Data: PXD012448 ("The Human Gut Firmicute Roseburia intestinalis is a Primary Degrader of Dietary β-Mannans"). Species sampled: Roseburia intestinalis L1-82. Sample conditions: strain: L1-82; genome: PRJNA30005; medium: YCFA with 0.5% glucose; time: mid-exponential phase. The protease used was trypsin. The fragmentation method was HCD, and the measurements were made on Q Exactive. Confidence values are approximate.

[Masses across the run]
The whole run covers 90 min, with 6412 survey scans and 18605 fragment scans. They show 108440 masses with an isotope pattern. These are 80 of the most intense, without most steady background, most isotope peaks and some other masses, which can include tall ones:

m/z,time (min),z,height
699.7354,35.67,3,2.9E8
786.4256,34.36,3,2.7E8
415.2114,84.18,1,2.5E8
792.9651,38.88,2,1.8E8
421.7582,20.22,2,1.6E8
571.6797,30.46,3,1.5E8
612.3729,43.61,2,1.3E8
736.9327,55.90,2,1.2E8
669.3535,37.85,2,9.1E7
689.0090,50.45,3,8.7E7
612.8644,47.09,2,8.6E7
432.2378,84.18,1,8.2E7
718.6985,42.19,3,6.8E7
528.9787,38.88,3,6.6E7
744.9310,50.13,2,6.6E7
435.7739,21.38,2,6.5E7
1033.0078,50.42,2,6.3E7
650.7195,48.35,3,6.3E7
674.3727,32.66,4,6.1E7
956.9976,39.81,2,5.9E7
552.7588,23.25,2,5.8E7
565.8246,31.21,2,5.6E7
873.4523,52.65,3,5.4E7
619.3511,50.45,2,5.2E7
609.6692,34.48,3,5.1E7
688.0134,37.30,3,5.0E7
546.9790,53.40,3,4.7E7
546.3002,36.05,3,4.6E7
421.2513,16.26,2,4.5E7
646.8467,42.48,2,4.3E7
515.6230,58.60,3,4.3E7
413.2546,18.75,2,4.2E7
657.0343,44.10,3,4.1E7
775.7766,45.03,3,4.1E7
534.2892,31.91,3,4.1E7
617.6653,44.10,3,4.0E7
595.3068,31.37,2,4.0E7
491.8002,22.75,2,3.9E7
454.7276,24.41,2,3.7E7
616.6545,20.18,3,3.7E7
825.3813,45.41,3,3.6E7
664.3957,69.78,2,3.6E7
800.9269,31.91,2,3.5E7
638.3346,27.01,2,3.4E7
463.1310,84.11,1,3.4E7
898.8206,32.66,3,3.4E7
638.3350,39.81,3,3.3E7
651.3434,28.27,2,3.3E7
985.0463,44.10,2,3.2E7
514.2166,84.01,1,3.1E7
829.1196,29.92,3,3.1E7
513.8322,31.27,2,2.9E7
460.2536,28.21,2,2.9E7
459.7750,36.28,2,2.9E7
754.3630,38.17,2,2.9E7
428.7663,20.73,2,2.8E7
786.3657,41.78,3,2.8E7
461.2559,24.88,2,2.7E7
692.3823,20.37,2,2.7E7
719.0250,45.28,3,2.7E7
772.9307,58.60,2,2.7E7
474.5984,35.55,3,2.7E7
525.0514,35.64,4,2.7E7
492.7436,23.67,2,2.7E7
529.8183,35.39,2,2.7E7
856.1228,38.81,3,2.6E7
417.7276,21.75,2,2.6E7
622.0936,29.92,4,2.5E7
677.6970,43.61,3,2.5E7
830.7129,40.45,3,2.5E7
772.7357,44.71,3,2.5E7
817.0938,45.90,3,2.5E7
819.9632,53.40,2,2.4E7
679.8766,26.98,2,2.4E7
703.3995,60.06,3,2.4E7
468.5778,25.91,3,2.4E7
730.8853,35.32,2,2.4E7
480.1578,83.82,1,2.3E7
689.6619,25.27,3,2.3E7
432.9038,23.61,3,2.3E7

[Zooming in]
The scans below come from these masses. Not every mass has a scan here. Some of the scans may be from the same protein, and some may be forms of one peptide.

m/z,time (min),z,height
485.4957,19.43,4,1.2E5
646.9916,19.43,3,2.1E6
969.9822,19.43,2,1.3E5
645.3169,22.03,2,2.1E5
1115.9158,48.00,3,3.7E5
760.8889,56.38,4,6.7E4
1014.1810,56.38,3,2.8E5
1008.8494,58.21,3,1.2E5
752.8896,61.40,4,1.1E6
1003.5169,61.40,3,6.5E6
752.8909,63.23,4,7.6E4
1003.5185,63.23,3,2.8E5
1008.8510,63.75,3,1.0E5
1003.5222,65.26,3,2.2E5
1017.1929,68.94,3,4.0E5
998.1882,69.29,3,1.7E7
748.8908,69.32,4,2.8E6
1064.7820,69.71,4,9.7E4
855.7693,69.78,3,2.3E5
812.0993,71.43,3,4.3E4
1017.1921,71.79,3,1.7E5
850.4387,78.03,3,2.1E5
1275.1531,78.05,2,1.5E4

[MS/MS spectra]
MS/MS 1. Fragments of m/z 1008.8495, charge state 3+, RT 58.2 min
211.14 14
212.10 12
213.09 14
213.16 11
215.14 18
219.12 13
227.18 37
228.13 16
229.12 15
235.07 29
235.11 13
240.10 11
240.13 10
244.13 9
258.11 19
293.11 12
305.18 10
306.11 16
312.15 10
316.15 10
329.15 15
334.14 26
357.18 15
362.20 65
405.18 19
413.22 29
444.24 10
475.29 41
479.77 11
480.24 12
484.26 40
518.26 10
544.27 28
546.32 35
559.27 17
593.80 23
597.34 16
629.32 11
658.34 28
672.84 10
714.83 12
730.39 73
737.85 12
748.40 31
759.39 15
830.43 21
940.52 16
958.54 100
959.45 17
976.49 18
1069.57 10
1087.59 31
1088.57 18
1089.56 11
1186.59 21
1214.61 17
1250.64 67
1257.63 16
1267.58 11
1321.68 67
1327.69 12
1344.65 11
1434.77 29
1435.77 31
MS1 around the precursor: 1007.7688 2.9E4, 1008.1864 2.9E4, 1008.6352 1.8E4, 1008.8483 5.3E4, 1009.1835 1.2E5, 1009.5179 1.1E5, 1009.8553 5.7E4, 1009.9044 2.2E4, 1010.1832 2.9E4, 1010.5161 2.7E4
Annotation:
| m/z | ion |
|---|---|
| 305.18 | y3 |
| 362.20 | y4 |
| 475.29 | y5 |
| 546.32 | y6 |
| 748.40 | y7 |
| 958.54 | y9 |
| 479.77 | y9++ |
| 1087.59 | y10 |
| 1250.64 | y11 |
| 1321.68 | y12 |
| 1434.77 | y13 |
| 316.15 | b3 |
| 444.24 | b4 |
| 559.27 | b5 |
| 658.34 | b6 |
| 759.39 | b7 |
| 830.43 | b8 |
| 480.24 | b9++ |
| 544.27 | b10++ |
| 1186.59 | b11 |
| 593.80 | b11++ |
| 1257.63 | b12 |
| 629.32 | b12++ |
| 672.84 | b13++ |
| 730.39 | y7-H2O |
| 940.52 | y9-H2O |
| 1069.57 | y10-H2O |
| 211.14 | internal PI |
| 213.16 | internal VI |
| 228.13 | internal QV |
| 229.12 | internal DL |
| 235.07 | internal SM[Oxidation] |
| 235.11 | internal AY |
| 240.10 | internal EQ-H2O |
| 244.13 | internal KD |
| 258.11 | internal EQ |
| 293.11 | internal YE |
| 306.11 | internal ASM[Oxidation] |
| 329.15 | internal AEQ |
| 334.14 | internal SM[Oxidation]V |
| 357.18 | internal EQV |
| 405.18 | internal VASM[Oxidation] |
| 413.22 | internal PIW[Oxidation] |
| 484.26 | internal PIW[Oxidation]A |
| 597.34 | internal PIW[Oxidation]AI |
| 1435.77 | y13 isotope |
Potential peptides: {"SDLKDVTAEQVASM[Oxidation]VIAYEPIW[Oxidation]AIGTGK": 0.90}
Source protein: Triosephosphate isomerase (tpiA, C7GDN1)

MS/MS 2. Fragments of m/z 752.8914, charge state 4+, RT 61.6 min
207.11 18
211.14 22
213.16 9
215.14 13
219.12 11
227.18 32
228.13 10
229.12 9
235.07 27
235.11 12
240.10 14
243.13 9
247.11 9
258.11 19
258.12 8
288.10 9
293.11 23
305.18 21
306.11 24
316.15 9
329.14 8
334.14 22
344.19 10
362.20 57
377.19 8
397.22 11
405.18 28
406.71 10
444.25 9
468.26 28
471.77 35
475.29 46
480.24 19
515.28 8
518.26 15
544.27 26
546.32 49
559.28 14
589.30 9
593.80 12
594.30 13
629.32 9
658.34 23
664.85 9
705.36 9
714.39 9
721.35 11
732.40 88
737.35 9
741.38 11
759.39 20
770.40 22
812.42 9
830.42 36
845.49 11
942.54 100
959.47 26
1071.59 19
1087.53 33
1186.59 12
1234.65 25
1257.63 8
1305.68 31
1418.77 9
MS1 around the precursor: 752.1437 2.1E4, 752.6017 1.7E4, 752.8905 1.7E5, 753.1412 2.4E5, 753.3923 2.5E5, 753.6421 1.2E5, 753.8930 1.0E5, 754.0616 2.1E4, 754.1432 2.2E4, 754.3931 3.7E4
Relative to scan 1, this peptide measures about 15.99 Da lighter. Shared peaks include that scan's b11, b11++, b12, b12++, y3, y4, y5 and y6. Moved by the same mass, divided by the ion's charge: that scan's y7 to 732.40, y9 to 942.54, y9++ to 471.77, y10 to 1071.59, y11 to 1234.65.
Annotation:
| m/z | ion |
|---|---|
| 305.18 | y3 |
| 362.20 | y4 |
| 475.29 | y5 |
| 546.32 | y6 |
| 732.40 | y7 |
| 845.49 | y8 |
| 942.54 | y9 |
| 471.77 | y9++ |
| 1071.59 | y10 |
| 1234.65 | y11 |
| 1305.68 | y12 |
| 1418.77 | y13 |
| 316.15 | b3 |
| 444.25 | b4 |
| 559.28 | b5 |
| 658.34 | b6 |
| 759.39 | b7 |
| 830.42 | b8 |
| 959.47 | b9 |
| 480.24 | b9++ |
| 1087.53 | b10 |
| 544.27 | b10++ |
| 1186.59 | b11 |
| 593.80 | b11++ |
| 1257.63 | b12 |
| 629.32 | b12++ |
| 344.19 | y4-H2O |
| 714.39 | y7-H2O |
| 741.38 | b7-H2O |
| 812.42 | b8-H2O |
| 406.71 | b8-H2O++ |
| 737.35 | b14-H2O++ |
| 207.11 | internal AY-CO |
| 211.14 | internal PI |
| 213.16 | internal VI |
| 219.12 | internal M[Oxidation]V-CO |
| 228.13 | internal QV |
| 229.12 | internal DL |
| 235.07 | internal SM[Oxidation] |
| 235.11 | internal AY |
| 240.10 | internal EQ-H2O |
| 247.11 | internal M[Oxidation]V |
| 258.11 | internal EQ |
| 258.12 | internal WA |
| 288.10 | internal ASM[Oxidation]-H2O |
| 293.11 | internal YE |
| 306.11 | internal ASM[Oxidation] |
| 329.14 | internal AEQ |
| 334.14 | internal SM[Oxidation]V |
| 397.22 | internal PIW |
| 405.18 | internal VASM[Oxidation] |
| 468.26 | internal PIWA |
| 594.30 | b11++ isotope |
Potential peptides: {"SDLKDVTAEQVASM[Oxidation]VIAYEPIWAIGTGK": 0.99}
Source protein: Triosephosphate isomerase (tpiA, C7GDN1)

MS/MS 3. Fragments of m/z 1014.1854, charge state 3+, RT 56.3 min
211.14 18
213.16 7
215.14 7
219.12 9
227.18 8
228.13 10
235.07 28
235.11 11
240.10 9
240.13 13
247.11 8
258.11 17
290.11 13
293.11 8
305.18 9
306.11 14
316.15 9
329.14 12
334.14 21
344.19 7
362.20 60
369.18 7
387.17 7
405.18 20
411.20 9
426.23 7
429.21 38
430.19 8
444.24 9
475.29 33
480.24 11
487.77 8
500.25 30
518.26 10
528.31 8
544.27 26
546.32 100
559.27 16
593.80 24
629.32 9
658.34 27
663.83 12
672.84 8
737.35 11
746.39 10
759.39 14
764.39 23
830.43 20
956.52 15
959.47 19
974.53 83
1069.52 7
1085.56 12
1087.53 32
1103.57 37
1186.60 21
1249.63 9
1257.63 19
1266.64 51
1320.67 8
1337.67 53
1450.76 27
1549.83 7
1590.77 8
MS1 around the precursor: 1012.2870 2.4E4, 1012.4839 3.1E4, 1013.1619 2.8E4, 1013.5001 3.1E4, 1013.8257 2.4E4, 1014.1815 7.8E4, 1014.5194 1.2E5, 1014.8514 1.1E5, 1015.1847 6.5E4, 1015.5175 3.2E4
Compared with scan 1, the neutral mass is about 16.01 Da heavier. The peaks in common include that scan's b11++, b12, b12++, b13++, y3, y4, y5 and y6. Shifted by that mass, divided by the ion's charge: scan 1's y7 to 764.39, y9 to 974.53, y9++ to 487.77, y10 to 1103.57, y11 to 1266.64.
Annotation:
| m/z | ion |
|---|---|
| 305.18 | y3 |
| 362.20 | y4 |
| 475.29 | y5 |
| 546.32 | y6 |
| 764.39 | y7 |
| 974.53 | y9 |
| 487.77 | y9++ |
| 1103.57 | y10 |
| 1266.64 | y11 |
| 1337.67 | y12 |
| 1450.76 | y13 |
| 1549.83 | y14 |
| 316.15 | b3 |
| 444.24 | b4 |
| 559.27 | b5 |
| 658.34 | b6 |
| 759.39 | b7 |
| 830.43 | b8 |
| 959.47 | b9 |
| 480.24 | b9++ |
| 1087.53 | b10 |
| 544.27 | b10++ |
| 1186.60 | b11 |
| 593.80 | b11++ |
| 1257.63 | b12 |
| 629.32 | b12++ |
| 672.84 | b13++ |
| 1590.77 | b15 |
| 344.19 | y4-H2O |
| 528.31 | y6-H2O |
| 746.39 | y7-H2O |
| 956.52 | y9-H2O |
| 1085.56 | y10-H2O |
| 426.23 | b4-H2O |
| 1069.52 | b10-H2O |
| 663.83 | b13-H2O++ |
| 737.35 | b14-H2O++ |
| 211.14 | internal PI |
| 213.16 | internal VI |
| 219.12 | internal M[Oxidation]V-CO |
| 228.13 | internal QV |
| 235.07 | internal SM[Oxidation] |
| 235.11 | internal AY |
| 240.10 | internal EQ-H2O |
| 247.11 | internal M[Oxidation]V |
| 258.11 | internal EQ |
| 290.11 | internal W[Dioxidation]A |
| 293.11 | internal YE |
| 306.11 | internal ASM[Oxidation] |
| 329.14 | internal AEQ |
| 334.14 | internal SM[Oxidation]V |
| 405.18 | internal VASM[Oxidation] |
| 429.21 | internal PIW[Dioxidation] |
| 430.19 | internal TAEQ |
| 500.25 | internal PIW[Dioxidation]A |
Potential peptides: {"SDLKDVTAEQVASM[Oxidation]VIAYEPIW[Dioxidation]AIGTGK": 0.90}
Source protein: Triosephosphate isomerase (tpiA, C7GDN1)

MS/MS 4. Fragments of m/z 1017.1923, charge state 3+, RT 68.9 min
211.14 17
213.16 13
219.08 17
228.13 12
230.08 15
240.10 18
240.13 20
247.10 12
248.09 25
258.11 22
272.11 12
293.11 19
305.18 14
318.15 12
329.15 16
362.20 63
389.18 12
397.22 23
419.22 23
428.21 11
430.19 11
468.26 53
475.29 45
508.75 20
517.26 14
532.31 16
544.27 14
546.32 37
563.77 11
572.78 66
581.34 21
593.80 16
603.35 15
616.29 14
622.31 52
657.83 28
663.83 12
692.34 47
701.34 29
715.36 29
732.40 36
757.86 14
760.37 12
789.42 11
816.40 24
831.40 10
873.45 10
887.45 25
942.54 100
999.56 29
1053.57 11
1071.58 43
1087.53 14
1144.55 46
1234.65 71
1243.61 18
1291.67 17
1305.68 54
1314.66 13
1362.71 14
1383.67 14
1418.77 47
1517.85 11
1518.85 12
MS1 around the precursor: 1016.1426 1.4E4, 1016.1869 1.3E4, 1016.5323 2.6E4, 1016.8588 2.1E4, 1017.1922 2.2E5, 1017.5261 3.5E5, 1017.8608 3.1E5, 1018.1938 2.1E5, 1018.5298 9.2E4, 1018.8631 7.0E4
Compared with scan 1, the neutral mass is about 25.03 Da heavier. The peaks in common include scan 1's y3, y4, y5 and y6.
Annotation:
| m/z | ion |
|---|---|
| 305.18 | y3 |
| 362.20 | y4 |
| 475.29 | y5 |
| 546.32 | y6 |
| 732.40 | y7 |
| 942.54 | y9 |
| 1071.58 | y10 |
| 1234.65 | y11 |
| 1305.68 | y12 |
| 1418.77 | y13 |
| 616.29 | b5 |
| 715.36 | b6 |
| 816.40 | b7 |
| 887.45 | b8 |
| 508.75 | b9++ |
| 1144.55 | b10 |
| 572.78 | b10++ |
| 1243.61 | b11 |
| 622.31 | b11++ |
| 1314.66 | b12 |
| 657.83 | b12++ |
| 701.34 | b13++ |
| 1053.57 | y10-H2O |
| 563.77 | b10-H2O++ |
| 1383.67 | b13-H2O |
| 692.34 | b13-H2O++ |
| 757.86 | b14-H2O++ |
| 211.14 | internal PI |
| 213.16 | internal VI |
| 219.08 | internal SM |
| 228.13 | internal QV |
| 240.10 | internal EQ-H2O |
| 258.11 | internal EQ |
| 293.11 | internal YE |
| 318.15 | internal SMV |
| 329.15 | internal AEQ |
| 389.18 | internal VASM |
| 397.22 | internal PIW |
| 428.21 | internal AEQV |
| 430.19 | internal TAEQ |
| 468.26 | internal PIWA |
| 581.34 | internal PIWAI |
Potential peptides: {"SDLK[Carbamidomethyl]DVTAEQVASMVIAYEPIWAIGTGK": 0.55, "SD[Carbamidomethyl]LKDVTAEQVASMVIAYEPIWAIGTGK": 0.05, "SDLKD[Carbamidomethyl]VTAEQVASMVIAYEPIWAIGTGK": 0.05}
Same sequence; the site is what is uncertain.
Source protein: Triosephosphate isomerase (tpiA, C7GDN1), if the peptide is right

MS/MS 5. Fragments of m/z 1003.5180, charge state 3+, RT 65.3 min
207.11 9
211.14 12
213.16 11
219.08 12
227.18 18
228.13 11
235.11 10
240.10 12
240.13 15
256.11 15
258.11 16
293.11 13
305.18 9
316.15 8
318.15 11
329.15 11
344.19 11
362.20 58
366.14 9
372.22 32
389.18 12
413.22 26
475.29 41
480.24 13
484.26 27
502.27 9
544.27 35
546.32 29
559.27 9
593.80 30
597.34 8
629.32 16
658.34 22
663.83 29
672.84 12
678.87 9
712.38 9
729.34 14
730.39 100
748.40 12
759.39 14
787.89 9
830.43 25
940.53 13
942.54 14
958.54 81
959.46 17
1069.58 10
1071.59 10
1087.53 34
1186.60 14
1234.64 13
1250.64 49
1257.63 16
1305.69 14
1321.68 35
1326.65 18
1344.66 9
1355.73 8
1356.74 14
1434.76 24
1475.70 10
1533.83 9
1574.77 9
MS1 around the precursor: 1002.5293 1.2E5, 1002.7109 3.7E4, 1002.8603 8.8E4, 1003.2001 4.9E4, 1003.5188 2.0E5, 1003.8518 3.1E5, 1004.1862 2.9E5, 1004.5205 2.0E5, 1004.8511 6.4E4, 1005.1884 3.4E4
The same neutral mass as scan 2, at another charge, but 4 min later. A modification may sit on another residue here, which would move the fragments between the two sites. Shared peaks include that scan's b11, b11++, b12, b12++, y3, y4, y5 and y6.
Annotation:
| m/z | ion |
|---|---|
| 305.18 | y3 |
| 362.20 | y4 |
| 475.29 | y5 |
| 546.32 | y6 |
| 748.40 | y7 |
| 958.54 | y9 |
| 1250.64 | y11 |
| 1321.68 | y12 |
| 1434.76 | y13 |
| 1533.83 | y14 |
| 316.15 | b3 |
| 559.27 | b5 |
| 658.34 | b6 |
| 759.39 | b7 |
| 830.43 | b8 |
| 959.46 | b9 |
| 480.24 | b9++ |
| 1087.53 | b10 |
| 544.27 | b10++ |
| 1186.60 | b11 |
| 593.80 | b11++ |
| 1257.63 | b12 |
| 629.32 | b12++ |
| 1344.66 | b13 |
| 672.84 | b13++ |
| 1475.70 | b14 |
| 1574.77 | b15 |
| 787.89 | b15++ |
| 344.19 | y4-H2O |
| 730.39 | y7-H2O |
| 940.53 | y9-H2O |
| 1326.65 | b13-H2O |
| 663.83 | b13-H2O++ |
| 729.34 | b14-H2O++ |
| 207.11 | internal AY-CO |
| 211.14 | internal PI |
| 213.16 | internal VI |
| 219.08 | internal SM |
| 228.13 | internal QV |
| 235.11 | internal AY |
| 240.10 | internal EQ-H2O |
| 258.11 | internal EQ |
| 293.11 | internal YE |
| 318.15 | internal SMV |
| 329.15 | internal AEQ |
| 389.18 | internal VASM |
| 413.22 | internal PIW[Oxidation] |
| 484.26 | internal PIW[Oxidation]A |
| 597.34 | internal PIW[Oxidation]AI |
Potential peptides: {"SDLKDVTAEQVASMVIAYEPIW[Oxidation]AIGTGK": 0.99}
Source protein: Triosephosphate isomerase (tpiA, C7GDN1)

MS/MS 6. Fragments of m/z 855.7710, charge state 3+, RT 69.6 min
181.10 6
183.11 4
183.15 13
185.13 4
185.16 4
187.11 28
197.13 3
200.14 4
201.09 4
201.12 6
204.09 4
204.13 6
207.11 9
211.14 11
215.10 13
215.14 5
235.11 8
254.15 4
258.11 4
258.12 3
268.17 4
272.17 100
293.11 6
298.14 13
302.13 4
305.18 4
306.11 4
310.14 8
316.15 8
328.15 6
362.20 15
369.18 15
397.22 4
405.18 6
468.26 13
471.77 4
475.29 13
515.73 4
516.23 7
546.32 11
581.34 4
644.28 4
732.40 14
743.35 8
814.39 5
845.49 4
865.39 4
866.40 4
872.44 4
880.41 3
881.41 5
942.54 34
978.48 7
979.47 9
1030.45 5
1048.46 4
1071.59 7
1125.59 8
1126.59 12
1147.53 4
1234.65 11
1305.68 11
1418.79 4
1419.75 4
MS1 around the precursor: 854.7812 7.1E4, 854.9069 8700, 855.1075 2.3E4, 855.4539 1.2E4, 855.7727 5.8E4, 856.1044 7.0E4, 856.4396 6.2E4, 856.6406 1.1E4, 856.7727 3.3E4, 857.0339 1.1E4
Compared with scan 5, the neutral mass is about 443.24 Da lighter. Shared peaks include scan 5's y3, y4, y5 and y6. Shifted by that mass: scan 5's b6 to 215.10 (b2 here), b7 to 316.15 (b3 here), b9 to 516.23 (b5 here), b10 to 644.28 (b6 here), b11 to 743.35 (b7 here).
Annotation:
| m/z | ion |
|---|---|
| 204.13 | y2 |
| 305.18 | y3 |
| 362.20 | y4 |
| 475.29 | y5 |
| 546.32 | y6 |
| 732.40 | y7 |
| 845.49 | y8 |
| 942.54 | y9 |
| 471.77 | y9++ |
| 1071.59 | y10 |
| 1234.65 | y11 |
| 1305.68 | y12 |
| 1125.59 | y21++ |
| 215.10 | b2 |
| 316.15 | b3 |
| 516.23 | b5 |
| 644.28 | b6 |
| 743.35 | b7 |
| 814.39 | b8 |
| 1048.46 | b10 |
| 1147.53 | b11 |
| 298.14 | b3-H2O |
| 369.18 | b4-H2O |
| 1030.45 | b10-H2O |
| 187.11 | a2 |
| 183.11 | internal VT-H2O |
| 183.15 | internal PI-CO |
| 185.13 | internal IA |
| 201.09 | internal AE |
| 201.12 | internal VT |
| 207.11 | internal AY-CO |
| 211.14 | internal PI |
| 235.11 | internal AY |
| 258.11 | internal EQ |
| 258.12 | internal WA |
| 293.11 | internal YE |
| 302.13 | internal TAE |
| 306.11 | internal ASM[Oxidation] |
| 397.22 | internal PIW |
| 405.18 | internal VASM[Oxidation] |
| 468.26 | internal PIWA |
| 581.34 | internal PIWAI |
Potential peptides: {"DVTAEQVASM[Oxidation]VIAYEPIWAIGTGK": 0.99}
Source protein: Triosephosphate isomerase (tpiA, C7GDN1)

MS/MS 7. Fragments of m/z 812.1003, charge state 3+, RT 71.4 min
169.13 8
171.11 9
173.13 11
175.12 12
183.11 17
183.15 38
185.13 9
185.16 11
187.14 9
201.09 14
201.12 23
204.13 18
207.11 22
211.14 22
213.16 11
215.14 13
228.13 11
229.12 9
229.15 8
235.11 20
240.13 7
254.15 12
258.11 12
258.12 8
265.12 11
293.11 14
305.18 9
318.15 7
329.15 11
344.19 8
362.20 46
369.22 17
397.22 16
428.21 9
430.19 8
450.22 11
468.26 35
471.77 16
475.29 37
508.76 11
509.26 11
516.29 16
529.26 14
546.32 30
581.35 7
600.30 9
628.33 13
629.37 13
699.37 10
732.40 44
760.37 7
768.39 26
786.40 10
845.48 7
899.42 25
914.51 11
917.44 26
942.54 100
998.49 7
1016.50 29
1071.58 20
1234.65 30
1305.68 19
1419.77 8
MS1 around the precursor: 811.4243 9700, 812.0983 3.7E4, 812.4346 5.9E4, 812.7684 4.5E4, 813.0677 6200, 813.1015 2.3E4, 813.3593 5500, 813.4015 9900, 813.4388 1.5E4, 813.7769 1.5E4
Against scan 6, this peptide measures about 131.01 Da lighter. Recurring here: scan 6's y6, y7, y8, y9, y9++, y10, y11 and y12. Moved by the same mass: that scan's b10 to 917.44 (b9 here), b11 to 1016.50 (b10 here).
Annotation:
| m/z | ion |
|---|---|
| 204.13 | y2 |
| 305.18 | y3 |
| 362.20 | y4 |
| 475.29 | y5 |
| 546.32 | y6 |
| 732.40 | y7 |
| 845.48 | y8 |
| 942.54 | y9 |
| 471.77 | y9++ |
| 1071.58 | y10 |
| 1234.65 | y11 |
| 1305.68 | y12 |
| 201.12 | b2 |
| 529.26 | b5 |
| 628.33 | b6 |
| 699.37 | b7 |
| 786.40 | b8 |
| 917.44 | b9 |
| 1016.50 | b10 |
| 344.19 | y4-H2O |
| 183.11 | b2-H2O |
| 254.15 | b3-H2O |
| 768.39 | b8-H2O |
| 899.42 | b9-H2O |
| 998.49 | b10-H2O |
| 173.13 | a2 |
| 171.11 | internal VA |
| 183.15 | internal PI-CO |
| 185.13 | internal IA |
| 185.16 | internal VI-CO |
| 201.09 | internal AE |
| 207.11 | internal AY-CO |
| 211.14 | internal PI |
| 213.16 | internal VI |
| 228.13 | internal QV |
| 235.11 | internal AY |
| 258.11 | internal EQ |
| 258.12 | internal WA |
| 265.12 | internal YE-CO |
| 293.11 | internal YE |
| 318.15 | internal SMV |
| 329.15 | internal AEQ |
| 397.22 | internal PIW |
| 428.21 | internal AEQV |
| 430.19 | internal TAEQ |
| 468.26 | internal PIWA |
| 581.35 | internal PIWAI |
Potential peptides: {"VTAEQVASMVIAYEPIWAIGTGK": 0.99}
Source protein: Triosephosphate isomerase (tpiA, C7GDN1)

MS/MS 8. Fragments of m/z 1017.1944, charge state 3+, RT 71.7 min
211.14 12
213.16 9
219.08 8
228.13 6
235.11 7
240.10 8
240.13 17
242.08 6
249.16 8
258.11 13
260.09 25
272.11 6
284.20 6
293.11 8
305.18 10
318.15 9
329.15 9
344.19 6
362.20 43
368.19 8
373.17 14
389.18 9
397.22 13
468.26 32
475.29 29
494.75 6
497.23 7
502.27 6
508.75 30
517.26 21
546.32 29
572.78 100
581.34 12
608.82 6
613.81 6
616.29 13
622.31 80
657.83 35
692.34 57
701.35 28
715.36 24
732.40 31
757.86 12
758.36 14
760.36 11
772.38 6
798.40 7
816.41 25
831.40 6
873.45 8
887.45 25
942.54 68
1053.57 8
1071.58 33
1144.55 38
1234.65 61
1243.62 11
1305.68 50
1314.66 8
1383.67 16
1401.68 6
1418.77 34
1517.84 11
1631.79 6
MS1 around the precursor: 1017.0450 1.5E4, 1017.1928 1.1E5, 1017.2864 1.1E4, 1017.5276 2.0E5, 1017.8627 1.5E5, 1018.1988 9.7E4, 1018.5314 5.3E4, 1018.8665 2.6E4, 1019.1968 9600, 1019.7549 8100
Compared with scan 1, the neutral mass is about 25.03 Da heavier. The peaks in common include scan 1's y3, y4, y5 and y6.
Annotation:
| m/z | ion |
|---|---|
| 305.18 | y3 |
| 362.20 | y4 |
| 475.29 | y5 |
| 546.32 | y6 |
| 732.40 | y7 |
| 942.54 | y9 |
| 1071.58 | y10 |
| 1234.65 | y11 |
| 1305.68 | y12 |
| 1418.77 | y13 |
| 1517.84 | y14 |
| 260.09 | b2 |
| 373.17 | b3 |
| 616.29 | b5 |
| 715.36 | b6 |
| 816.41 | b7 |
| 887.45 | b8 |
| 508.75 | b9++ |
| 1144.55 | b10 |
| 572.78 | b10++ |
| 1243.62 | b11 |
| 622.31 | b11++ |
| 1314.66 | b12 |
| 657.83 | b12++ |
| 1401.68 | b13 |
| 701.35 | b13++ |
| 1631.79 | b15 |
| 344.19 | y4-H2O |
| 1053.57 | y10-H2O |
| 608.82 | y11-H2O++ |
| 242.08 | b2-H2O |
| 798.40 | b7-H2O |
| 1383.67 | b13-H2O |
| 692.34 | b13-H2O++ |
| 757.86 | b14-H2O++ |
| 758.36 | b14-NH3++ |
| 211.14 | internal PI |
| 213.16 | internal VI |
| 219.08 | internal SM |
| 228.13 | internal QV |
| 235.11 | internal AY |
| 240.10 | internal EQ-H2O |
| 258.11 | internal EQ |
| 284.20 | internal VIA |
| 293.11 | internal YE |
| 318.15 | internal SMV |
| 329.15 | internal AEQ |
| 389.18 | internal VASM |
| 397.22 | internal PIW |
| 468.26 | internal PIWA |
| 581.34 | internal PIWAI |
Potential peptides: {"[Carbamidomethyl]-SDLKDVTAEQVASMVIAYEPIWAIGTGK": 0.65, "SD[Carbamidomethyl]LKDVTAEQVASMVIAYEPIWAIGTGK": 0.05}
Same sequence; the site is what is uncertain.
Source protein: Triosephosphate isomerase (tpiA, C7GDN1), if the peptide is right

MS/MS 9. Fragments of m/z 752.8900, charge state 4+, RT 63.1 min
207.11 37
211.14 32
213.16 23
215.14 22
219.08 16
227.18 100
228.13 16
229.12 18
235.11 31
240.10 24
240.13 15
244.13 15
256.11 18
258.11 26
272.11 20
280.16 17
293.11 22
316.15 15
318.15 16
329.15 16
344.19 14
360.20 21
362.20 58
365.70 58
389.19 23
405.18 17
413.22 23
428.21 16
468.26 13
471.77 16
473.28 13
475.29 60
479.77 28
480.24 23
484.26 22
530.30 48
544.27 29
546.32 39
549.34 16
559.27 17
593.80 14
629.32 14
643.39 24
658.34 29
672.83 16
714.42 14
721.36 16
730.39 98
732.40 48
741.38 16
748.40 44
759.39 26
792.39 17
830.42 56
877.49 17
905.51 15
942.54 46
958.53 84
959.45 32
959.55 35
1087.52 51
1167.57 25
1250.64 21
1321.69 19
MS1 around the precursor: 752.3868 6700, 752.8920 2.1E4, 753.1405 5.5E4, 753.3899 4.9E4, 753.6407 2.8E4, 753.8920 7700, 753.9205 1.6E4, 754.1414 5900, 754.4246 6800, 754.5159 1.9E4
The same neutral mass as scan 5, in a different charge state, but 2 min earlier. A modification may sit on another residue here, which would move the fragments between the two sites. Shared peaks include scan 5's b10, b10++, b11++, b12++, b13++, y4, y5 and y6.
Annotation:
| m/z | ion |
|---|---|
| 362.20 | y4 |
| 475.29 | y5 |
| 546.32 | y6 |
| 732.40 | y7 |
| 942.54 | y9 |
| 471.77 | y9++ |
| 316.15 | b3 |
| 559.27 | b5 |
| 658.34 | b6 |
| 759.39 | b7 |
| 830.42 | b8 |
| 480.24 | b9++ |
| 1087.52 | b10 |
| 544.27 | b10++ |
| 593.80 | b11++ |
| 629.32 | b12++ |
| 672.83 | b13++ |
| 344.19 | y4-H2O |
| 741.38 | b7-H2O |
| 329.15 | internal AEQ |
| 360.20 | internal M[Oxidation]VI |
| 405.18 | internal VASM[Oxidation] |
| 428.21 | internal AEQV |
| 468.26 | internal PIWA |
Potential peptides: {"SDLKDVTAEQVASM[Oxidation]VIAYEPIWAIGTGK": 0.90, "SDLKDVTAEQVASMVIAYEPIW[Oxidation]AIGTGK": 0.10}
Same sequence; the site is what is uncertain.
Source protein: Triosephosphate isomerase (tpiA, C7GDN1)

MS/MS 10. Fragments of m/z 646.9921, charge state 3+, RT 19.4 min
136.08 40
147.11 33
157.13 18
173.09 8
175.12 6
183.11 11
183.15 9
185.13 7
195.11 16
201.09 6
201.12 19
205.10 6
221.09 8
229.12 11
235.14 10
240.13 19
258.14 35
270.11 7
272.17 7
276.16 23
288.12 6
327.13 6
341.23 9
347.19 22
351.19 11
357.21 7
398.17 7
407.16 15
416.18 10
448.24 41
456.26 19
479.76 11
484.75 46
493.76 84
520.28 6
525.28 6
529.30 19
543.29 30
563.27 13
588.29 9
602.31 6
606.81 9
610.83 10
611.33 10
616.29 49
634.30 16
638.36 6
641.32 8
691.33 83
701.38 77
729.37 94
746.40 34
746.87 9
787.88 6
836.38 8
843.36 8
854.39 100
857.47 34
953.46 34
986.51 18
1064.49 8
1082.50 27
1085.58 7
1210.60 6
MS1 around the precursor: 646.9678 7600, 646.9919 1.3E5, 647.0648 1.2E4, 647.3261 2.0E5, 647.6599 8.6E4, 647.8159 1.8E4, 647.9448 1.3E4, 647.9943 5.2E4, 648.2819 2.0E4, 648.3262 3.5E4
Annotation:
| m/z | ion |
|---|---|
| 147.11 | y1 |
| 276.16 | y2 |
| 347.19 | y3 |
| 448.24 | y4 |
| 563.27 | y5 |
| 634.30 | y6 |
| 691.33 | y7 |
| 854.39 | y8 |
| 953.46 | y9 |
| 1082.50 | y10 |
| 1210.60 | y11 |
| 185.13 | b2 |
| 341.23 | b3 |
| 456.26 | b4 |
| 616.29 | b5 |
| 729.37 | b6 |
| 857.47 | b7 |
| 986.51 | b8 |
| 493.76 | b8++ |
| 1085.58 | b9 |
| 543.29 | b9++ |
| 258.14 | y2-H2O |
| 836.38 | y8-H2O |
| 1064.49 | y10-H2O |
| 484.75 | b8-H2O++ |
| 787.88 | b14-H2O++ |
| 157.13 | a2 |
| 588.29 | a5 |
| 701.38 | a6 |
| 173.09 | internal TA |
| 201.09 | internal AE |
| 201.12 | internal EV-CO |
| 221.09 | internal YG |
| 229.12 | internal EV |
| 270.11 | internal ADT-H2O |
| 288.12 | internal ADT |
| 357.21 | internal KEV |
| 407.16 | internal YGAD |
| 136.08 | imm. Y |
Potential peptides: {"AIRDC[Carbamidomethyl]IKEVYGADTAEK": 0.99}
Source protein: Triosephosphate isomerase (tpiA, C7GDN1)

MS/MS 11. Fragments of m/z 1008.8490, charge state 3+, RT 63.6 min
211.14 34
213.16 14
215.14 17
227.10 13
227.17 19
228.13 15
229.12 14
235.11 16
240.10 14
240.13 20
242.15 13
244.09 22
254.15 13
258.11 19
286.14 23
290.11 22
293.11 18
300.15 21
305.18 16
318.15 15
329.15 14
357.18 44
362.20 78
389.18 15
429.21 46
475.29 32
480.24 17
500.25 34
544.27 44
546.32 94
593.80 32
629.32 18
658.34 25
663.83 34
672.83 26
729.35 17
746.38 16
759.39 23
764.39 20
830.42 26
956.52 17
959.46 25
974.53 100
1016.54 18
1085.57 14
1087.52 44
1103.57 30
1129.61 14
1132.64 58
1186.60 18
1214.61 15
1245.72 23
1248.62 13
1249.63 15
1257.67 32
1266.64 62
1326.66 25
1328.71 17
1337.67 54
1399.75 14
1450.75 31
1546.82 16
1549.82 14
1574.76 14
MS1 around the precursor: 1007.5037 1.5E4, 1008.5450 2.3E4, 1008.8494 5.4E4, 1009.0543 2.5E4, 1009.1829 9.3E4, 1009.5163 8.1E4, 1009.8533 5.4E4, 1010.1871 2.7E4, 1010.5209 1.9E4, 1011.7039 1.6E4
Compared with scan 3, this peptide measures about 16.01 Da lighter. The peaks in common include that scan's y6, y7, y9, y10, y11, y12, y13 and y14. Shifted by that mass: scan 3's b15 to 1574.76.
Annotation:
| m/z | ion |
|---|---|
| 305.18 | y3 |
| 362.20 | y4 |
| 475.29 | y5 |
| 546.32 | y6 |
| 764.39 | y7 |
| 974.53 | y9 |
| 1103.57 | y10 |
| 1266.64 | y11 |
| 1337.67 | y12 |
| 1450.75 | y13 |
| 1549.82 | y14 |
| 658.34 | b6 |
| 759.39 | b7 |
| 830.42 | b8 |
| 959.46 | b9 |
| 480.24 | b9++ |
| 1087.52 | b10 |
| 544.27 | b10++ |
| 1186.60 | b11 |
| 593.80 | b11++ |
| 629.32 | b12++ |
| 672.83 | b13++ |
| 1574.76 | b15 |
| 746.38 | y7-H2O |
| 956.52 | y9-H2O |
| 1085.57 | y10-H2O |
| 1248.62 | y11-H2O |
| 1326.66 | b13-H2O |
| 663.83 | b13-H2O++ |
| 729.35 | b14-H2O++ |
| 211.14 | internal PI |
| 213.16 | internal VI |
| 227.10 | internal EP |
| 228.13 | internal QV |
| 229.12 | internal DL |
| 235.11 | internal AY |
| 240.10 | internal EQ-H2O |
| 242.15 | internal AIG |
| 258.11 | internal EQ |
| 290.11 | internal W[Dioxidation]A |
| 293.11 | internal YE |
| 318.15 | internal SMV |
| 329.15 | internal AEQ |
| 357.18 | internal EQV |
| 389.18 | internal VASM |
| 429.21 | internal PIW[Dioxidation] |
| 500.25 | internal PIW[Dioxidation]A |
| 1249.63 | y11-H2O isotope |
Potential peptides: {"SDLKDVTAEQVASMVIAYEPIW[Dioxidation]AIGTGK": 0.90}
Source protein: Triosephosphate isomerase (tpiA, C7GDN1)

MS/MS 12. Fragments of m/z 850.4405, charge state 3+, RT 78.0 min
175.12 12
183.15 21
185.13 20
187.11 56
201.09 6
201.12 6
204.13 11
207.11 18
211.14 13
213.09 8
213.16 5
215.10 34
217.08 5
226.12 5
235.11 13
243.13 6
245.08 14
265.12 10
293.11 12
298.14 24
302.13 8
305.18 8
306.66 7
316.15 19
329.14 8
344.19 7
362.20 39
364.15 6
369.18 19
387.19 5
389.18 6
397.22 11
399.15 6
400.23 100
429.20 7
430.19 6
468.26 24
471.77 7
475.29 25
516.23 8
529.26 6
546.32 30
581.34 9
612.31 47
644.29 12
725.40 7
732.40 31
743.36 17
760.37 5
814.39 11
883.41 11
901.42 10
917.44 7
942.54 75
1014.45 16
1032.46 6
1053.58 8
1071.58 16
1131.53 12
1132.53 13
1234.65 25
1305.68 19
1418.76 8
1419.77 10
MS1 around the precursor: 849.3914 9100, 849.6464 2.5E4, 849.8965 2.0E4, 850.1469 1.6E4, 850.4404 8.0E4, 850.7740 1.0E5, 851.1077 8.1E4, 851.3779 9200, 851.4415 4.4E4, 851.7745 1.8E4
Against scan 6, this peptide measures about 15.99 Da lighter. The peaks in common include that scan's y5, y6, y7, y9, y9++, y10, y11 and y12. Shifted by that mass: scan 6's b10 to 1032.46, b11 to 1131.53.
Annotation:
| m/z | ion |
|---|---|
| 204.13 | y2 |
| 305.18 | y3 |
| 362.20 | y4 |
| 475.29 | y5 |
| 546.32 | y6 |
| 732.40 | y7 |
| 942.54 | y9 |
| 471.77 | y9++ |
| 1071.58 | y10 |
| 1234.65 | y11 |
| 1305.68 | y12 |
| 1418.76 | y13 |
| 215.10 | b2 |
| 316.15 | b3 |
| 387.19 | b4 |
| 516.23 | b5 |
| 644.29 | b6 |
| 743.36 | b7 |
| 814.39 | b8 |
| 901.42 | b9 |
| 1032.46 | b10 |
| 1131.53 | b11 |
| 344.19 | y4-H2O |
| 1053.58 | y10-H2O |
| 298.14 | b3-H2O |
| 369.18 | b4-H2O |
| 883.41 | b9-H2O |
| 1014.45 | b10-H2O |
| 187.11 | a2 |
| 183.15 | internal PI-CO |
| 185.13 | internal IA |
| 201.09 | internal AE |
| 201.12 | internal VT |
| 207.11 | internal AY-CO |
| 211.14 | internal PI |
| 213.16 | internal VI |
| 235.11 | internal AY |
| 265.12 | internal YE-CO |
| 293.11 | internal YE |
| 302.13 | internal TAE |
| 329.14 | internal AEQ |
| 364.15 | internal AYE |
| 389.18 | internal VASM |
| 397.22 | internal PIW |
| 430.19 | internal TAEQ |
| 468.26 | internal PIWA |
| 581.34 | internal PIWAI |
| 1132.53 | b11 isotope |
| 1419.77 | y13 isotope |
Potential peptides: {"DVTAEQVASMVIAYEPIWAIGTGK": 0.99}
Source protein: Triosephosphate isomerase (tpiA, C7GDN1)

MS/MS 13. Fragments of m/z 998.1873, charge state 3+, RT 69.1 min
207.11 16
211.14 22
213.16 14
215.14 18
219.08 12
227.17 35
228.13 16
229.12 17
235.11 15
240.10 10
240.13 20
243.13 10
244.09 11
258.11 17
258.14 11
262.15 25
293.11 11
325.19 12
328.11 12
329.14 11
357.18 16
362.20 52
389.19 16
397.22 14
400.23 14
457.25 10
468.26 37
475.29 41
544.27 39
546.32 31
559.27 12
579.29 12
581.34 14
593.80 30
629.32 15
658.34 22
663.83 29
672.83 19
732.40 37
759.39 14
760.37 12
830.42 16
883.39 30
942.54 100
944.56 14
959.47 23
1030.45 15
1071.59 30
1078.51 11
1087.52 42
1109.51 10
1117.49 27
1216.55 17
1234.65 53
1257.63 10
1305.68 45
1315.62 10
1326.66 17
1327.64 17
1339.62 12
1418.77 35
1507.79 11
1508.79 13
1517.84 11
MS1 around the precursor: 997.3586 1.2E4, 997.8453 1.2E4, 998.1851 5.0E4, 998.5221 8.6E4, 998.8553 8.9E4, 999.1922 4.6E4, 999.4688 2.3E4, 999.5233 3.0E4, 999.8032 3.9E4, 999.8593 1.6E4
Against scan 9, the neutral mass is about 15.99 Da lighter. Shared peaks include scan 9's b11++, b12++, b13++, y4, y5, y6, y7 and y9.
Annotation:
| m/z | ion |
|---|---|
| 362.20 | y4 |
| 475.29 | y5 |
| 546.32 | y6 |
| 732.40 | y7 |
| 942.54 | y9 |
| 1071.59 | y10 |
| 1234.65 | y11 |
| 1305.68 | y12 |
| 1418.77 | y13 |
| 1517.84 | y14 |
| 559.27 | b5 |
| 658.34 | b6 |
| 759.39 | b7 |
| 830.42 | b8 |
| 959.47 | b9 |
| 1087.52 | b10 |
| 544.27 | b10++ |
| 593.80 | b11++ |
| 1257.63 | b12 |
| 629.32 | b12++ |
| 672.83 | b13++ |
| 1326.66 | b13-H2O |
| 1327.64 | b13-NH3 |
| 663.83 | b13-H2O++ |
| 207.11 | internal AY-CO |
| 211.14 | internal PI |
| 213.16 | internal VI |
| 219.08 | internal SM |
| 228.13 | internal QV |
| 229.12 | internal DL |
| 235.11 | internal AY |
| 240.10 | internal EQ-H2O |
| 240.13 | internal VAS-H2O |
| 258.11 | internal EQ |
| 258.14 | internal VAS |
| 293.11 | internal YE |
| 329.14 | internal AEQ |
| 357.18 | internal EQV |
| 389.19 | internal VASM |
| 397.22 | internal PIW |
| 468.26 | internal PIWA |
| 581.34 | internal PIWAI |
Potential peptides: {"SDLKDVTAEQVASMVIAYEPIWAIGTGK": 0.99}
Source protein: Triosephosphate isomerase (tpiA, C7GDN1)

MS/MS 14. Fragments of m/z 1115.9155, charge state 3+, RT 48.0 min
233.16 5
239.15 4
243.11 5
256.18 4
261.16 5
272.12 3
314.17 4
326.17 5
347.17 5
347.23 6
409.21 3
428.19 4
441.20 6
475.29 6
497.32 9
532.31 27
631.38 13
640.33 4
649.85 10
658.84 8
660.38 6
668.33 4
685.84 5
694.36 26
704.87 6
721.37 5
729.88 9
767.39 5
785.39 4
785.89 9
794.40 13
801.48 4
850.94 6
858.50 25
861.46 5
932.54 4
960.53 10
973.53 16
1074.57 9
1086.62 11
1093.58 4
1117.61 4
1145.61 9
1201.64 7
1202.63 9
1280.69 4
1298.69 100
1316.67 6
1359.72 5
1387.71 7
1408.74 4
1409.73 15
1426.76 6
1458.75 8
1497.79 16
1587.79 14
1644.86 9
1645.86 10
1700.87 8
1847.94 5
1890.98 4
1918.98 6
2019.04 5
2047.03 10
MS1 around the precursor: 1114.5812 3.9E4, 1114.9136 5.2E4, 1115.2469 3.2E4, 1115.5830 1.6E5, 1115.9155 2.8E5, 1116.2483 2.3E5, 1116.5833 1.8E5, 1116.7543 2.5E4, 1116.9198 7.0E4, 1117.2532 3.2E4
Annotation:
| m/z | ion |
|---|---|
| 347.23 | y3 |
| 475.29 | y5 |
| 532.31 | y6 |
| 631.38 | y7 |
| 801.48 | y9 |
| 858.50 | y10 |
| 973.53 | y11 |
| 1086.62 | y12 |
| 1201.64 | y13 |
| 1298.69 | y14 |
| 649.85 | y14++ |
| 1426.76 | y15 |
| 1497.79 | y16 |
| 1644.86 | y17 |
| 256.18 | b2 |
| 497.32 | b4 |
| 660.38 | b5 |
| 861.46 | b8 |
| 960.53 | b9 |
| 1074.57 | b10 |
| 1145.61 | b11 |
| 1202.63 | b12 |
| 1316.67 | b13 |
| 658.84 | b13++ |
| 1387.71 | b14 |
| 694.36 | b14++ |
| 1458.75 | b15 |
| 729.88 | b15++ |
| 1587.79 | b16 |
| 794.40 | b16++ |
| 1700.87 | b17 |
| 850.94 | b17++ |
| 1847.94 | b18 |
| 1918.98 | b19 |
| 2047.03 | b20 |
| 1280.69 | y14-H2O |
| 1408.74 | y15-H2O |
| 1409.73 | y15-NH3 |
| 704.87 | y15-H2O++ |
| 239.15 | b2-NH3 |
| 685.84 | b14-NH3++ |
| 721.37 | b15-NH3++ |
| 785.39 | b16-H2O++ |
| 785.89 | b16-NH3++ |
| 1117.61 | a11 |
| 1359.72 | a14 |
| 1890.98 | a19 |
| 2019.04 | a20 |
| 233.16 | internal LF-CO |
| 243.11 | internal NAG |
| 261.16 | internal LF |
| 272.12 | internal AAE |
| 314.17 | internal AEL |
| 326.17 | internal PDI |
| 347.17 | internal FAQ |
| 441.20 | internal PDID |
| 1645.86 | y17 isotope |
Potential peptides: {"VRIQYGGSVNAGNAAELFAQPDIDGGLVGGASLK selected as M+1": 0.99}
Source protein: Triosephosphate isomerase (tpiA, C7GDN1)

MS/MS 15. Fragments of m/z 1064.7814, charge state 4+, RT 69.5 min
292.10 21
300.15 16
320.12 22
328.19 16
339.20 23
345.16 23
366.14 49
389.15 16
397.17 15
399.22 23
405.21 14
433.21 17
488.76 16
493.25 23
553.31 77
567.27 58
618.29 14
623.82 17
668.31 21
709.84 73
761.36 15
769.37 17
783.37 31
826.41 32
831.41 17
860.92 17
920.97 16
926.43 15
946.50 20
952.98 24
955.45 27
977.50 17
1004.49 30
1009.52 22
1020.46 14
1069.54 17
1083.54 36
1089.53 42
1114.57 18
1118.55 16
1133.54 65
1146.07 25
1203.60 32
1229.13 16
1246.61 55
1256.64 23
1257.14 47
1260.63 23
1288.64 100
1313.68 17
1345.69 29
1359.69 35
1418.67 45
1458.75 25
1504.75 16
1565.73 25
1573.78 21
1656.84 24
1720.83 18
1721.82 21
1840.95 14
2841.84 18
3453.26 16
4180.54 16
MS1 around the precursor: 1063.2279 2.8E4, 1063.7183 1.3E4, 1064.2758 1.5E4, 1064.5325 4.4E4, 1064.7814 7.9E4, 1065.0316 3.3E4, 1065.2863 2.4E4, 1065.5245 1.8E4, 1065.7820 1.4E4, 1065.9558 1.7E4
Annotation: none
Potential peptides: no peptide assigned

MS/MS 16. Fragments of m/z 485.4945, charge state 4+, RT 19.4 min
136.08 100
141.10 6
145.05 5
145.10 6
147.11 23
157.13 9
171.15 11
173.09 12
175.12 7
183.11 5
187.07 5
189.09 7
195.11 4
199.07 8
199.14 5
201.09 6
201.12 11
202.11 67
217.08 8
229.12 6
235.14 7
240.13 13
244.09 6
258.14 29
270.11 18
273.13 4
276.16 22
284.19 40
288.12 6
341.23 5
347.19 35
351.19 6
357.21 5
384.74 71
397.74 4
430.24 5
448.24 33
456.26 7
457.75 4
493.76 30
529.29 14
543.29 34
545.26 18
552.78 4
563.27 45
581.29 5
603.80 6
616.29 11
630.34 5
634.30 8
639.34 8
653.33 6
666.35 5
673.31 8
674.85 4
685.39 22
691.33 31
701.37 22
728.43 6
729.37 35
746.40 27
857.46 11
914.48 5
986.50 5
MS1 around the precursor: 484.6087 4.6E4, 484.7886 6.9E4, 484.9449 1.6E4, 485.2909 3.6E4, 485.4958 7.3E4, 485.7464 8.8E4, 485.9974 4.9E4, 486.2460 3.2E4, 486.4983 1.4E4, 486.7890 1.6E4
The same neutral mass as scan 10, at another charge and at about the same time. Recurring here: scan 10's b9++, y1, y2, y3, y4, y5, y6 and y7.
Annotation:
| m/z | ion |
|---|---|
| 147.11 | y1 |
| 276.16 | y2 |
| 347.19 | y3 |
| 448.24 | y4 |
| 563.27 | y5 |
| 634.30 | y6 |
| 691.33 | y7 |
| 341.23 | b3 |
| 456.26 | b4 |
| 616.29 | b5 |
| 729.37 | b6 |
| 857.46 | b7 |
| 986.50 | b8 |
| 493.76 | b8++ |
| 543.29 | b9++ |
| 653.33 | b11++ |
| 258.14 | y2-H2O |
| 545.26 | y5-H2O |
| 273.13 | y5-H2O++ |
| 673.31 | y7-H2O |
| 157.13 | a2 |
| 701.37 | a6 |
| 145.10 | internal TA-CO |
| 173.09 | internal TA |
| 187.07 | internal AD |
| 189.09 | internal DT-CO |
| 199.07 | internal DT-H2O |
| 201.09 | internal AE |
| 201.12 | internal EV-CO |
| 217.08 | internal DT |
| 229.12 | internal EV |
| 244.09 | internal GAD |
| 270.11 | internal ADT-H2O |
| 288.12 | internal ADT |
| 357.21 | internal KEV |
| 136.08 | imm. Y |
Potential peptides: {"AIRDC[Carbamidomethyl]IKEVYGADTAEK": 0.99}
Source protein: Triosephosphate isomerase (tpiA, C7GDN1)

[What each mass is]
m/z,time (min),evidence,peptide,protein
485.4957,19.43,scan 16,AIRDC[Carbamidomethyl]IKEVYGADTAEK,tpiA
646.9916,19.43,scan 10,AIRDC[Carbamidomethyl]IKEVYGADTAEK,tpiA
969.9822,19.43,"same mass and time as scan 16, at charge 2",AIRDC[Carbamidomethyl]IKEVYGADTAEK,tpiA
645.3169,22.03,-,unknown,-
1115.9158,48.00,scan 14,VRIQYGGSVNAGNAAELFAQPDIDGGLVGGASLK selected as M+1,tpiA
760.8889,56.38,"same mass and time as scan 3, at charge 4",SDLKDVTAEQVASM[Oxidation]VIAYEPIW[Dioxidation]AIGTGK,tpiA
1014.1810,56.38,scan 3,SDLKDVTAEQVASM[Oxidation]VIAYEPIW[Dioxidation]AIGTGK,tpiA
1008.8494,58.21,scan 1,SDLKDVTAEQVASM[Oxidation]VIAYEPIW[Oxidation]AIGTGK,tpiA
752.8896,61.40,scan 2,SDLKDVTAEQVASM[Oxidation]VIAYEPIWAIGTGK,tpiA
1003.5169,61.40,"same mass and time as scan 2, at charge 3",SDLKDVTAEQVASM[Oxidation]VIAYEPIWAIGTGK,tpiA
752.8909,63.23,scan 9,SDLKDVTAEQVASM[Oxidation]VIAYEPIWAIGTGK (site uncertain),tpiA
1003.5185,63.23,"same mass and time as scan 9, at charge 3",SDLKDVTAEQVASM[Oxidation]VIAYEPIWAIGTGK (site uncertain),tpiA
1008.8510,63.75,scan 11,SDLKDVTAEQVASMVIAYEPIW[Dioxidation]AIGTGK,tpiA
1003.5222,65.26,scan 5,SDLKDVTAEQVASMVIAYEPIW[Oxidation]AIGTGK,tpiA
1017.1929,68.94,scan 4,SDLK[Carbamidomethyl]DVTAEQVASMVIAYEPIWAIGTGK (uncertain),"tpiA, if the peptide is right"
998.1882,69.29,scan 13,SDLKDVTAEQVASMVIAYEPIWAIGTGK,tpiA
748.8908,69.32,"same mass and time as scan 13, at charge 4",SDLKDVTAEQVASMVIAYEPIWAIGTGK,tpiA
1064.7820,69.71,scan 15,unknown,-
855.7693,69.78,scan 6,DVTAEQVASM[Oxidation]VIAYEPIWAIGTGK,tpiA
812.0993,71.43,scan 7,VTAEQVASMVIAYEPIWAIGTGK,tpiA
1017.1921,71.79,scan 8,[Carbamidomethyl]-SDLKDVTAEQVASMVIAYEPIWAIGTGK (uncertain),"tpiA, if the peptide is right"
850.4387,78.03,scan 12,DVTAEQVASMVIAYEPIWAIGTGK,tpiA
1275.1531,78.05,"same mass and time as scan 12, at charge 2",DVTAEQVASMVIAYEPIWAIGTGK,tpiA

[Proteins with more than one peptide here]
- Scans 1, 2, 3, 5, 6, 7, 9, 10, 11, 12, 13, 14 and 16: 5 peptides of Triosephosphate isomerase (tpiA, C7GDN1). These scans cover residues 149-176 and 189-239 of its 249 residues. Scans 4 and 8 may belong here too.